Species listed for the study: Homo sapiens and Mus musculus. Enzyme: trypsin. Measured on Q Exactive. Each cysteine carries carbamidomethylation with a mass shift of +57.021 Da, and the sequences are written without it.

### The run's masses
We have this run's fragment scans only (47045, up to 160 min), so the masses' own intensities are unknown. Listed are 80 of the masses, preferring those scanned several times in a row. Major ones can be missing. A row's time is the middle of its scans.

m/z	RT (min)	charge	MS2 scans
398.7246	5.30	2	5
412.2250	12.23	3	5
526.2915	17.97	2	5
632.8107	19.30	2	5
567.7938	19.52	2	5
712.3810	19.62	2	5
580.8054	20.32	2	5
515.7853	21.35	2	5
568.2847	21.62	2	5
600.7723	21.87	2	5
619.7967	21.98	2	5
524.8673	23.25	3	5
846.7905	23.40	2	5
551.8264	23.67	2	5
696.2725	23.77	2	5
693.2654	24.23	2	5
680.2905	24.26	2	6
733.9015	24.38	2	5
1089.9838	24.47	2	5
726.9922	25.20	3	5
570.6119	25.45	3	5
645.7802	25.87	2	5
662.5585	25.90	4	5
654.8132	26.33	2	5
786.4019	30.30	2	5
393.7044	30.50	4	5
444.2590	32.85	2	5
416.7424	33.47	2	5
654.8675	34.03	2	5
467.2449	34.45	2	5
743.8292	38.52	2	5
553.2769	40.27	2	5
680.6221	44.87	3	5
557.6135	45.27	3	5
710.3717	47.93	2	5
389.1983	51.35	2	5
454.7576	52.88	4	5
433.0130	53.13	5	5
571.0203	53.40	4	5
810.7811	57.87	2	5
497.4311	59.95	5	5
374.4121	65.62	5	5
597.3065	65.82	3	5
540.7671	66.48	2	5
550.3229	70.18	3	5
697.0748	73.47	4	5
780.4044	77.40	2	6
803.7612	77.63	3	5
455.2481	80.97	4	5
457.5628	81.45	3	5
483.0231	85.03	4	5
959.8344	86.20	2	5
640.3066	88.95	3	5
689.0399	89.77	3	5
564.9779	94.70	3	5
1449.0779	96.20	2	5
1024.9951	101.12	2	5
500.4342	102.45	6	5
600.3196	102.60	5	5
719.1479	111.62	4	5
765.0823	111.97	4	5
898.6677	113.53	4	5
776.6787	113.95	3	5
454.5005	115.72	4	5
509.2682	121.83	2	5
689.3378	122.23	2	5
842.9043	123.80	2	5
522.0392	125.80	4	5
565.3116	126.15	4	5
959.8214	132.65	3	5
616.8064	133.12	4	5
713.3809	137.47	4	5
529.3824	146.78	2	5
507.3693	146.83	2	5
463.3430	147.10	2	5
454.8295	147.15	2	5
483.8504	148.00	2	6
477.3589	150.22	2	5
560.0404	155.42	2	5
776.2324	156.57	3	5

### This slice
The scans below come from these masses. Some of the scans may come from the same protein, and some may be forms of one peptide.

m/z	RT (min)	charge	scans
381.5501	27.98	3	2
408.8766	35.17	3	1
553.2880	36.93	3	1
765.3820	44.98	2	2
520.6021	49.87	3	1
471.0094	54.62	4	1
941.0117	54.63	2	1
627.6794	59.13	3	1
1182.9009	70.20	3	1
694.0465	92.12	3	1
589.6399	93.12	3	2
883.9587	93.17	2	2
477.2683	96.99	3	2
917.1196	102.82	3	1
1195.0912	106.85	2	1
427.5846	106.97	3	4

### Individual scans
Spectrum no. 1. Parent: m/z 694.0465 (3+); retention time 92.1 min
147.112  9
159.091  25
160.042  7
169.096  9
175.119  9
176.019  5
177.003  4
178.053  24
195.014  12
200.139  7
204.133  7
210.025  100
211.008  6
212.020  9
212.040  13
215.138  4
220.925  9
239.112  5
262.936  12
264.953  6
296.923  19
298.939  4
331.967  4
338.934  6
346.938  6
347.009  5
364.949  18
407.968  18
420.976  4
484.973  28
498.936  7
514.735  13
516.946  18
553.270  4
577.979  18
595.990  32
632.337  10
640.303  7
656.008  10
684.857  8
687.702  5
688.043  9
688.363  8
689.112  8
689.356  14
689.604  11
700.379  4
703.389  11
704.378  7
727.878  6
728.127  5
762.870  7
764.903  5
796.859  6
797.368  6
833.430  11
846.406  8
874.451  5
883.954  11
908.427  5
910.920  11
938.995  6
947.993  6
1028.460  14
Proposed peptides:
1. IAKTHEDIEAQIREIQGK with an M+1 precursor: 90%
Fragment ions: 147.112 y1, 204.133 y2, 700.379 y12++, 764.903 y13++, 833.430 y14++, 883.954 y15++, 947.993 y16++, 632.337 y16+++, 938.995 y16-H2O++, 687.702 precursor-H2O+++

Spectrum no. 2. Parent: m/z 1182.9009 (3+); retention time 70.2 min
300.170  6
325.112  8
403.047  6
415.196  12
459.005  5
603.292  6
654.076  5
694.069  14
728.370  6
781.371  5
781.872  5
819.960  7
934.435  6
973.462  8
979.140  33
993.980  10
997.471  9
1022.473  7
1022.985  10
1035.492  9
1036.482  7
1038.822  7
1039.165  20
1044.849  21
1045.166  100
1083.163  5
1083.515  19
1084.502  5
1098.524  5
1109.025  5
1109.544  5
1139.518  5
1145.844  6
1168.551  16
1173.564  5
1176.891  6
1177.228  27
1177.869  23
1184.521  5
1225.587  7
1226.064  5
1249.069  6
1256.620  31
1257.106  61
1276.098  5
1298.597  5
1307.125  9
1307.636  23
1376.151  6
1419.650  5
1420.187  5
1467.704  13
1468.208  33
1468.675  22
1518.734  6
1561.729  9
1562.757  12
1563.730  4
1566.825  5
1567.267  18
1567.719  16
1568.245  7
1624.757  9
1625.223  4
Proposed peptides:
1. IWDPTPSHTPAGAATPGRGDTPGHATPGHGGATSSAR: 90%
Fragment ions: 997.471 y11, 1098.524 y12, 1561.729 y17, 781.371 y17++, 1022.473 y22++, 1256.620 y28++, 1307.125 y29++, 1467.704 y32++, 300.170 b2, 415.196 b3, 934.435 b8, 1035.492 b9, 1298.597 y29-NH3++, 1083.515 b22-H2O++, 1176.891 precursor-H2O+++, 1177.228 precursor-NH3+++, 781.872 y17++ isotope, 1307.636 y29++ isotope, 1468.208 y32++ isotope

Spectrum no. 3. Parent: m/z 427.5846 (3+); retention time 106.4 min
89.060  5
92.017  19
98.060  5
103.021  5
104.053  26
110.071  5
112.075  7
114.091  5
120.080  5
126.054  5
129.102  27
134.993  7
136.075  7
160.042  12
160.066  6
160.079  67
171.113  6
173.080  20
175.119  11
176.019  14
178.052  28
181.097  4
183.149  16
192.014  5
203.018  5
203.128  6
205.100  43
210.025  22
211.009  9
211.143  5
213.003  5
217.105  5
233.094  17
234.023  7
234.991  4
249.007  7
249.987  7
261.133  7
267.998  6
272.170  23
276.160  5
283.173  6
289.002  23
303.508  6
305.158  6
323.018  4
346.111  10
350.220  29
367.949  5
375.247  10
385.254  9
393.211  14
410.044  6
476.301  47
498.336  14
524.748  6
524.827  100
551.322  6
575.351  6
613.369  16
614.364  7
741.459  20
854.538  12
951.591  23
Proposed peptides:
1. MTPPIKDLLPR: 99%
Fragment ions: 175.119 y1, 272.170 y2, 385.254 y3, 498.336 y4, 613.369 y5, 741.459 y6, 854.538 y7, 951.591 y8, 476.301 y8++, 524.827 y9++, 350.220 y9+++, 575.351 y10++, 233.094 b2, 205.100 a2, 183.149 internal PI-CO, 211.143 internal PI, 104.053 imm. M

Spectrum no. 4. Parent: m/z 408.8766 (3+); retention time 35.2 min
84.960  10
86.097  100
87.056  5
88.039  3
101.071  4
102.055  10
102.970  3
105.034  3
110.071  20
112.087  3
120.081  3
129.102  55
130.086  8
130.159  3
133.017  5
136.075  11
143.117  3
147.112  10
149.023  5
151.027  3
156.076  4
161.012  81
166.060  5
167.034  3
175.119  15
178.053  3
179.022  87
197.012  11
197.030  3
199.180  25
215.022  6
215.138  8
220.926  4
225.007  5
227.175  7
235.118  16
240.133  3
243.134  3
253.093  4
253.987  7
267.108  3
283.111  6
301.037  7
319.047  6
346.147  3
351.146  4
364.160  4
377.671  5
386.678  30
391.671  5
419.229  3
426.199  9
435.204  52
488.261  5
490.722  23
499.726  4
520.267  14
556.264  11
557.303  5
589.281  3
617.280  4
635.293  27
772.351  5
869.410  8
Proposed peptides:
1. ILEPHN[Deamidated]GKCR: 99%
Fragment ions: 175.119 y1, 520.267 y4, 635.293 y5, 772.351 y6, 386.678 y6++, 869.410 y7, 435.204 y7++, 499.726 y8++, 556.264 y9++, 227.175 b2, 490.722 y8-H2O++, 199.180 a2, 215.138 internal LE-CO, 235.118 internal PH, 243.134 internal LE, 253.093 internal HN[Deamidated], 364.160 internal EPH, 86.097 imm. L/I, 102.055 imm. E, 110.071 imm. H, 112.087 imm. R-NH3

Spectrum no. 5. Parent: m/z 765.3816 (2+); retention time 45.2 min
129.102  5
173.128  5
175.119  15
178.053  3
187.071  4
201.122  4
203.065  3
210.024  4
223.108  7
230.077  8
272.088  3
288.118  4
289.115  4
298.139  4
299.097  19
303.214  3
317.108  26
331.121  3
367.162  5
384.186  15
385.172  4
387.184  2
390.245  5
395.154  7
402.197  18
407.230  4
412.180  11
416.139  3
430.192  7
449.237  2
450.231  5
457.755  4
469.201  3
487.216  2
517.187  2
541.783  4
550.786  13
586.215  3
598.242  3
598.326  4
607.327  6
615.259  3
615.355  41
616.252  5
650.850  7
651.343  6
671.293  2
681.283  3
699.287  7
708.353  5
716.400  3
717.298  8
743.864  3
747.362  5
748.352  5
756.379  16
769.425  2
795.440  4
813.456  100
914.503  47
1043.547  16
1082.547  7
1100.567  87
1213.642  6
Proposed peptides:
1. GGDSIGETPTPGASKR: 99%
Fragment ions: 175.119 y1, 303.214 y2, 390.245 y3, 615.355 y6, 716.400 y7, 813.456 y8, 407.230 y8++, 914.503 y9, 457.755 y9++, 1043.547 y10, 1100.567 y11, 550.786 y11++, 1213.642 y12, 607.327 y12++, 650.850 y13++, 708.353 y14++, 230.077 b3, 317.108 b4, 430.192 b5, 487.216 b6, 616.252 b7, 717.298 b8, 598.326 y6-NH3, 795.440 y8-H2O, 449.237 y9-NH3++, 1082.547 y11-H2O, 541.783 y11-H2O++, 299.097 b4-H2O, 412.180 b5-H2O, 469.201 b6-H2O, 598.242 b7-H2O, 699.287 b8-H2O, 289.115 a4, 402.197 a5, 756.379 precursor-H2O++, 173.128 internal SI-CO, 187.071 internal GE, 201.122 internal SI, 203.065 internal DS, 288.118 internal GET, 385.172 internal GETP, 387.184 internal SIGE

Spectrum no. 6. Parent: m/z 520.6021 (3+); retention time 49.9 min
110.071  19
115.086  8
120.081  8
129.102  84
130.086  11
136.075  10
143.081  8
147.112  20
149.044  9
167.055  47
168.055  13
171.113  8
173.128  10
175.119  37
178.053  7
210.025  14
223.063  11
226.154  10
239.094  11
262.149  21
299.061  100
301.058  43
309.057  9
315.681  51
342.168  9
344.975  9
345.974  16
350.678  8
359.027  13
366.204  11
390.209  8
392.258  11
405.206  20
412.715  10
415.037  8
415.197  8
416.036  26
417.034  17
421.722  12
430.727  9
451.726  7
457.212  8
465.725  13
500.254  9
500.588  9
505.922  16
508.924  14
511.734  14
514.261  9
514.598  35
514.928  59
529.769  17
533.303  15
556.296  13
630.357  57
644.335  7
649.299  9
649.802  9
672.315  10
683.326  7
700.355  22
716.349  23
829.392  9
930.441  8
Proposed peptides:
1. KNRWDETPKTER: 99%
Fragment ions: 175.119 y1, 405.206 y3, 533.303 y4, 630.357 y5, 315.681 y5++, 366.204 y6++, 430.727 y7++, 716.349 y11++, 700.355 b5, 350.678 b5++, 829.392 b6, 415.197 b6++, 930.441 b7, 465.725 b7++, 421.722 y7-H2O++, 683.326 b5-NH3, 342.168 b5-NH3++, 457.212 b7-NH3++, 514.598 precursor-H2O+++, 514.928 precursor-NH3+++

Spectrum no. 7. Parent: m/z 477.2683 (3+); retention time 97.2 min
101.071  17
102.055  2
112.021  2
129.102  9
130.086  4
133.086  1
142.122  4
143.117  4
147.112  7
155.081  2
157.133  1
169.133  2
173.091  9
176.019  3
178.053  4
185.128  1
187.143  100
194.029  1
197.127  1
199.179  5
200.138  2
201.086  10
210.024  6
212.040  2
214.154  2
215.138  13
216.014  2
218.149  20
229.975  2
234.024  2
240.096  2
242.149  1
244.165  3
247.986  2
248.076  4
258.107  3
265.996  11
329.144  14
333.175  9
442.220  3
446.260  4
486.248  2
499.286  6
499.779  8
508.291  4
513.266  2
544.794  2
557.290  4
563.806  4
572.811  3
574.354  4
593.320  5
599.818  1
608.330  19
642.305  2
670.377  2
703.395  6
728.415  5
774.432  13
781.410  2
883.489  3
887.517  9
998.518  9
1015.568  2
Proposed peptides: unknown

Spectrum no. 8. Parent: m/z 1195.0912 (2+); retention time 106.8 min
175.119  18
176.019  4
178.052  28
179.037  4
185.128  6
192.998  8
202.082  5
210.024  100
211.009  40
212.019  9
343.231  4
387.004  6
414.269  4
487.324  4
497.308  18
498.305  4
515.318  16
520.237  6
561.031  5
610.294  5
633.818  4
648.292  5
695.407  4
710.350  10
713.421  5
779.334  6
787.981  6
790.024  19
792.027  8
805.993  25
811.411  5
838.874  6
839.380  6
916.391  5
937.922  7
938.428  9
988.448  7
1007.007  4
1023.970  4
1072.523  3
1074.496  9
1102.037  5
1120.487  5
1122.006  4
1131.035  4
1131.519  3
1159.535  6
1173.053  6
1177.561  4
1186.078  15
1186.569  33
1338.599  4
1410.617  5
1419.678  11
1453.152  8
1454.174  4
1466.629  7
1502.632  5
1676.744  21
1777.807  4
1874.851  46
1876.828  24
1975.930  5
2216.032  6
Proposed peptides:
1. KLTATPTPLGGMTGFHMQTEDR: 99%
Fragment ions: 175.119 y1, 520.237 y4, 648.292 y5, 779.334 y6, 916.391 y7, 1120.487 y9, 1466.629 y13, 1676.744 y15, 838.874 y15++, 1777.807 y16, 1874.851 y17, 937.922 y17++, 1975.930 y18, 988.448 y18++, 1023.970 y19++, 1074.496 y20++, 1131.035 y21++, 343.231 b3, 414.269 b4, 515.318 b5, 713.421 b7, 497.308 b5-H2O, 695.407 b7-H2O, 487.324 a5, 1186.078 precursor-H2O++, 1186.569 precursor-NH3++, 839.380 y15++ isotope, 938.428 y17++ isotope

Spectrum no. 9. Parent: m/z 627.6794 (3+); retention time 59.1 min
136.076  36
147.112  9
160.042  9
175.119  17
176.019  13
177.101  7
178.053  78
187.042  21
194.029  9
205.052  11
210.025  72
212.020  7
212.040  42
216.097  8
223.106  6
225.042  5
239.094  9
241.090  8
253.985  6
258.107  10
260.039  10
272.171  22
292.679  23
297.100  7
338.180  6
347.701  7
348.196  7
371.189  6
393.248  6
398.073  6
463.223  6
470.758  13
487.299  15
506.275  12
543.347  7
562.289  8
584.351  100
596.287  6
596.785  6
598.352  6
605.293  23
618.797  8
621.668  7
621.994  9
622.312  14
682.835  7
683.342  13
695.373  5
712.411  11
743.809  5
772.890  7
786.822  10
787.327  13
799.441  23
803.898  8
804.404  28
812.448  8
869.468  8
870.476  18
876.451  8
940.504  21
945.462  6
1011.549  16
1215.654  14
Proposed peptides:
1. AGELKVVN[Deamidated]GAAASQPPSKR: 95%
Fragment ions: 175.119 y1, 487.299 y4, 584.351 y5, 292.679 y5++, 712.411 y6, 799.441 y7, 870.476 y8, 258.107 b3, 371.189 b4, 598.352 b6, 812.448 b8, 869.468 b9, 940.504 b10, 470.758 b10++, 1011.549 b11, 506.275 b11++, 695.373 y6-NH3, 347.701 y6-H2O++, 348.196 y6-NH3++, 621.668 precursor-H2O+++, 621.994 precursor-NH3+++

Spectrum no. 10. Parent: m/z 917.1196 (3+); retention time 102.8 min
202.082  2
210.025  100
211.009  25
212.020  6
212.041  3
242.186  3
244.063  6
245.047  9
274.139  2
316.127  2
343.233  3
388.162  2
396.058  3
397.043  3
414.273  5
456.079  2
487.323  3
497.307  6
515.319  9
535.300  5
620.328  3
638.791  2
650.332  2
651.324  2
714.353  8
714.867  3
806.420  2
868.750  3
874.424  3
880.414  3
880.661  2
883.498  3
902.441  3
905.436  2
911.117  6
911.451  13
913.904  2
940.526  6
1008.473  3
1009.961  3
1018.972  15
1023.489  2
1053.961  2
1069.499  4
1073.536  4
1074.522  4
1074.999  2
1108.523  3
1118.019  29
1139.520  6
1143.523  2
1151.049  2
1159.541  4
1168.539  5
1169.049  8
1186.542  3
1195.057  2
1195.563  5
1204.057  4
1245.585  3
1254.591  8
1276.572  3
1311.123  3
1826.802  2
Compared with scan 8, this peptide measures about 360.17 Da heavier. The peaks in common include scan 8's b3, b4 and b5. Moved by the same mass: scan 8's y1 to 535.300 (y4 here), y4 to 880.414 (y7 here), y5 to 1008.473 (y8 here), y6 to 1139.520 (y9 here), y7 to 1276.572 (y10 here).
Proposed peptides:
1. KLTATPTPLGGMTGFHMQTEDRTMK: 99%
Fragment ions: 535.300 y4, 650.332 y5, 880.414 y7, 1008.473 y8, 1139.520 y9, 1276.572 y10, 638.791 y10++, 1826.802 y16, 913.904 y16++, 1018.972 y18++, 1069.499 y19++, 1118.019 y20++, 1168.539 y21++, 1204.057 y22++, 1254.591 y23++, 1311.123 y24++, 874.424 y24+++, 242.186 b2, 343.233 b3, 414.273 b4, 515.319 b5, 1009.961 y18-H2O++, 1159.541 y21-H2O++, 1195.057 y22-H2O++, 1195.563 y22-NH3++, 1245.585 y23-H2O++, 497.307 b5-H2O, 487.323 a5, 911.117 precursor-H2O+++, 911.451 precursor-NH3+++, 274.139 internal TAT, 1169.049 y21++ isotope

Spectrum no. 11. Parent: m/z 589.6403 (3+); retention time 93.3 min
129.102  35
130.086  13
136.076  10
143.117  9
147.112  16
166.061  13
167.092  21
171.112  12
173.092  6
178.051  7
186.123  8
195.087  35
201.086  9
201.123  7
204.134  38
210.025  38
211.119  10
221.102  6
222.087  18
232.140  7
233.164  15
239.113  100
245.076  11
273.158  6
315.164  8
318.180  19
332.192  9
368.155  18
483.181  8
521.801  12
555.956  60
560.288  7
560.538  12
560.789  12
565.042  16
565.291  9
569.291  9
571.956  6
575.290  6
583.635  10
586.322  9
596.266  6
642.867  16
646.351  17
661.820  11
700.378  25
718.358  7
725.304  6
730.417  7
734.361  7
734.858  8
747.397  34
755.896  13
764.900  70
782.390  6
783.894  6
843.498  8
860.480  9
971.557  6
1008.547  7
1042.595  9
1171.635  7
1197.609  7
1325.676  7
Proposed peptides:
1. THEDIEAQIREIQGK: 99%
Fragment ions: 147.112 y1, 204.134 y2, 332.192 y3, 730.417 y6, 843.498 y7, 971.557 y8, 1042.595 y9, 521.801 y9++, 1171.635 y10, 586.322 y10++, 642.867 y11++, 700.378 y12++, 764.900 y13++, 555.956 y14+++, 239.113 b2, 368.155 b3, 483.181 b4, 596.266 b5, 725.304 b6, 661.820 b11++, 718.358 b12++, 782.390 b13++, 129.102 y1-H2O, 130.086 y1-NH3, 186.123 y2-H2O, 315.164 y3-NH3, 755.896 y13-H2O++, 221.102 b2-H2O, 211.119 a2, 583.635 precursor-H2O+++, 173.092 internal EA-CO, 201.086 internal EA, 245.076 internal ED

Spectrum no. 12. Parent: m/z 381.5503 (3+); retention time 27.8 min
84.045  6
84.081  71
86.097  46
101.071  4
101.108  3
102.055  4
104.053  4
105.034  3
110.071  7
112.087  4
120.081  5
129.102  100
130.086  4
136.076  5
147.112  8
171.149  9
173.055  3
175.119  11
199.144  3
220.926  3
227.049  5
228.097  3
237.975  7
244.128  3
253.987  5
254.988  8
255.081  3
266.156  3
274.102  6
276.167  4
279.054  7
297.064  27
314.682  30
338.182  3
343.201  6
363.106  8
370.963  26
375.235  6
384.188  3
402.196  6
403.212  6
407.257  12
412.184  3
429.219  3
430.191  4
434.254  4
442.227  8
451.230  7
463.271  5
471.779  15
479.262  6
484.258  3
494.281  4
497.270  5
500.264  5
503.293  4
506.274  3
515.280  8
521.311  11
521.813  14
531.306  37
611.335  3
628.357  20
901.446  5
Proposed peptides:
1. IKN[Deamidated]GTPPMRK: 95%
Fragment ions: 147.112 y1, 434.254 y3, 531.306 y4, 266.156 y4++, 628.357 y5, 314.682 y5++, 901.446 y8, 451.230 y8++, 515.280 b5, 129.102 y1-H2O, 130.086 y1-NH3, 611.335 y5-NH3, 442.227 y8-H2O++, 506.274 y9-H2O++, 497.270 b5-H2O, 274.102 internal N[Deamidated]GT, 402.196 internal KN[Deamidated]GT, 84.081 imm. K-NH3, 86.097 imm. L/I, 101.108 imm. K, 104.053 imm. M, 112.087 imm. R-NH3

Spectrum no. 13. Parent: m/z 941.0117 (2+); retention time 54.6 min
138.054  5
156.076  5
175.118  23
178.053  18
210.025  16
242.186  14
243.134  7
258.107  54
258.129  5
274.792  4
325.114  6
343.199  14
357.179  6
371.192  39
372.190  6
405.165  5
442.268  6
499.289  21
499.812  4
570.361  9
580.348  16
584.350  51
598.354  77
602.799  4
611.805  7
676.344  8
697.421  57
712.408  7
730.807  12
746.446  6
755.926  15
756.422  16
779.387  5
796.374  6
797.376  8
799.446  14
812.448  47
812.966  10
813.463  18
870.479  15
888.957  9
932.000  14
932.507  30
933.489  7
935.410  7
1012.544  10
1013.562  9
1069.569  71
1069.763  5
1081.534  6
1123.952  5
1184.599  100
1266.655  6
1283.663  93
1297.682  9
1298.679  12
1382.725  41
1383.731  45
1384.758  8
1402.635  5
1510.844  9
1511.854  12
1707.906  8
Same neutral mass as scan 9, in a different charge state, but 4 min earlier. Shared peaks include that scan's b4, b6, b8, y1, y5, y6, y7 and y8.
Proposed peptides:
1. AGELKVVN[Deamidated]GAAASQPPSKR: 99%
Fragment ions: 175.118 y1, 584.350 y5, 712.408 y6, 799.446 y7, 870.479 y8, 1012.544 y10, 1069.569 y11, 1184.599 y12, 1283.663 y13, 1382.725 y14, 1510.844 y15, 755.926 y15++, 258.107 b3, 371.192 b4, 499.289 b5, 598.354 b6, 697.421 b7, 812.448 b8, 1297.682 b14, 1266.655 y13-NH3, 580.348 b6-H2O, 343.199 a4, 570.361 a6, 932.000 precursor-H2O++, 932.507 precursor-NH3++, 242.186 internal LK, 243.134 internal EL, 442.268 internal KVVN[Deamidated], 756.422 y15++ isotope, 1298.679 b14 isotope, 1383.731 y14 isotope, 1511.854 y15 isotope

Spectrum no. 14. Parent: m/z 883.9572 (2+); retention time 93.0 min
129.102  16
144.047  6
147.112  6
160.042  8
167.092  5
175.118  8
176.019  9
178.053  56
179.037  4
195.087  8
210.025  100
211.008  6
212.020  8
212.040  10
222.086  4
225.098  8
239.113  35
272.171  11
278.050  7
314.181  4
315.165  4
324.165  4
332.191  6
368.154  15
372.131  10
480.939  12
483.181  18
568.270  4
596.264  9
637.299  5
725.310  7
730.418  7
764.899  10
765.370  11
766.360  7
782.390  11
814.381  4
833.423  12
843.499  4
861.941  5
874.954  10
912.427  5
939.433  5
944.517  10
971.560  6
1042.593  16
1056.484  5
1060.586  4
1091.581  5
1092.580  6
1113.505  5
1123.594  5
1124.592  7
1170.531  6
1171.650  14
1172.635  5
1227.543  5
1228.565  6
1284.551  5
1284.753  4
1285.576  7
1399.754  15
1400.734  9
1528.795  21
Same neutral mass as scan 11, at another charge and at about the same time. Recurring here: that scan's y1, y3, y6, y7, y8, y9, y10 and y13++.
Proposed peptides:
1. THEDIEAQIREIQGK: 99%
Fragment ions: 147.112 y1, 332.191 y3, 730.418 y6, 843.499 y7, 971.560 y8, 1042.593 y9, 1171.650 y10, 1399.754 y12, 1528.795 y13, 764.899 y13++, 833.423 y14++, 239.113 b2, 368.154 b3, 483.181 b4, 596.264 b5, 725.310 b6, 782.390 b13++, 129.102 y1-H2O, 314.181 y3-H2O, 315.165 y3-NH3, 568.270 a5, 874.954 precursor-H2O++
Looks chimeric with: FSSCGGGGGSFGAGGGFGSR/2 at m/z 883.37, with 175.118 y1, 637.299 y7, 912.427 y10, 1056.484 y12, 1113.505 y13, 1170.531 y14, 1227.543 y15

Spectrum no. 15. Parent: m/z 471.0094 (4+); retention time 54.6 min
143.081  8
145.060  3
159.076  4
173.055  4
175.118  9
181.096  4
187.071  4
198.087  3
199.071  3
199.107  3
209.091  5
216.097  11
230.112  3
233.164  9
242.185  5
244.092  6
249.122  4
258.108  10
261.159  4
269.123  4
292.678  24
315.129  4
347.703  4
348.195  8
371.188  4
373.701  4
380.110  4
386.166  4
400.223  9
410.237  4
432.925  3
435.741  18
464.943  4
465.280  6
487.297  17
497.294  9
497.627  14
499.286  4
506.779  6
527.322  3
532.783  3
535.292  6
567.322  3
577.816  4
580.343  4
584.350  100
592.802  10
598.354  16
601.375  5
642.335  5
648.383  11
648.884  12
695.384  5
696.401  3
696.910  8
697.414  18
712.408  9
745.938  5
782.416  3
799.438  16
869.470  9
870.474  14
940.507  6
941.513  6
Same neutral mass as scan 13, in a different charge state and at about the same time. Recurring here: that scan's b4, b5, b6, y1, y5, y6, y7 and y8.
Proposed peptides:
1. AGELKVVN[Deamidated]GAAASQPPSKR: 99%
Fragment ions: 175.118 y1, 487.297 y4, 584.350 y5, 292.678 y5++, 712.408 y6, 799.438 y7, 400.223 y7++, 870.474 y8, 435.741 y8++, 941.513 y9, 506.779 y10++, 535.292 y11++, 592.802 y12++, 642.335 y13++, 258.108 b3, 371.188 b4, 499.286 b5, 598.354 b6, 869.470 b9, 940.507 b10, 567.322 y5-NH3, 695.384 y6-NH3, 347.703 y6-H2O++, 348.195 y6-NH3++, 782.416 y7-NH3, 580.343 b6-H2O, 532.783 b12-H2O++, 230.112 a3, 143.081 internal AA, 145.060 internal N[Deamidated]G-CO, 159.076 internal AS, 173.055 internal N[Deamidated]G, 187.071 internal GE, 198.087 internal SQ-H2O, 216.097 internal SQ, 242.185 internal LK, 244.092 internal N[Deamidated]GA, 315.129 internal N[Deamidated]GAA, 410.237 internal PPSK

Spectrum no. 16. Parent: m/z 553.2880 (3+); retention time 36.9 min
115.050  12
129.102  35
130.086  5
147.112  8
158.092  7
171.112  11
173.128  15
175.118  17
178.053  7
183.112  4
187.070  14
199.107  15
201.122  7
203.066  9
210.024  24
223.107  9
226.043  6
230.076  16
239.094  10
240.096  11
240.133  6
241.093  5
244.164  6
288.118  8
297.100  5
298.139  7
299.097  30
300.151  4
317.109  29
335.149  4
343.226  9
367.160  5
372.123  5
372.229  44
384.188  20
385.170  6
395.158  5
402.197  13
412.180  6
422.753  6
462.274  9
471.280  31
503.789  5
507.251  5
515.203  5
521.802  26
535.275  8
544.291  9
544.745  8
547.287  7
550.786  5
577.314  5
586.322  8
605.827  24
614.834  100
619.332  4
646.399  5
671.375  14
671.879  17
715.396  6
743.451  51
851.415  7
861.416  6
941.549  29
Relative to scan 5, this peptide measures about 128.09 Da heavier. The peaks in common include that scan's b3 and b4. Moved by the same mass, divided by the ion's charge: that scan's y6 to 743.451 (y7 here), y8 to 941.549 (y9 here), y8++ to 471.280 (y9++ here), y9++ to 521.802 (y10++ here), y11++ to 614.834 (y12++ here).
Proposed peptides:
1. GGDSIGETPTPGASKRK: 99%
Fragment ions: 147.112 y1, 646.399 y6, 743.451 y7, 372.229 y7++, 422.753 y8++, 941.549 y9, 471.280 y9++, 521.802 y10++, 586.322 y11++, 614.834 y12++, 671.375 y13++, 115.050 b2, 230.076 b3, 317.109 b4, 129.102 y1-H2O, 130.086 y1-NH3, 462.274 y9-H2O++, 577.314 y11-H2O++, 605.827 y12-H2O++, 299.097 b4-H2O, 412.180 b5-H2O, 547.287 precursor-H2O+++, 171.112 internal IG, 173.128 internal SI-CO, 183.112 internal SI-H2O, 187.070 internal GE, 199.107 internal TP, 201.122 internal SI, 203.066 internal DS, 288.118 internal GET, 385.170 internal GETP, 671.879 y13++ isotope

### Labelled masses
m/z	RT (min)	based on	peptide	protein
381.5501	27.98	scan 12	IKN[Deamidated]GTPPMRK	SF3B1
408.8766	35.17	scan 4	ILEPHN[Deamidated]GKCR	PTPN1
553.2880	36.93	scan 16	GGDSIGETPTPGASKRK	SF3B1
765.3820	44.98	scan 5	GGDSIGETPTPGASKR	SF3B1
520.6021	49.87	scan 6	KNRWDETPKTER	SF3B1
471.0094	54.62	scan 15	AGELKVVN[Deamidated]GAAASQPPSKR	SF3B1
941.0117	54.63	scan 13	AGELKVVN[Deamidated]GAAASQPPSKR	SF3B1
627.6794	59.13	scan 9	AGELKVVN[Deamidated]GAAASQPPSKR	SF3B1
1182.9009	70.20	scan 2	IWDPTPSHTPAGAATPGRGDTPGHATPGHGGATSSAR	SF3B1
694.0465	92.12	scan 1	IAKTHEDIEAQIREIQGK with an M+1 precursor	SF3B1
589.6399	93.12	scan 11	THEDIEAQIREIQGK	SF3B1
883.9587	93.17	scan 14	THEDIEAQIREIQGK	SF3B1
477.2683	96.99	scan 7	not assigned	-
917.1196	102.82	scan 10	KLTATPTPLGGMTGFHMQTEDRTMK	SF3B1
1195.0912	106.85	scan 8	KLTATPTPLGGMTGFHMQTEDR	SF3B1
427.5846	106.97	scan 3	MTPPIKDLLPR	SF3B1

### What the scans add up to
- Scans 1, 2, 3, 5, 6, 8, 9, 10, 11, 12, 13, 14, 15 and 16: 11 peptides of Splicing factor 3B subunit 1 (SF3B1, O75533). These scans cover residues 4-21, 178-196, 253-301, 319-335, 430-454, 504-513 and 1009-1019 of its 1304 residues.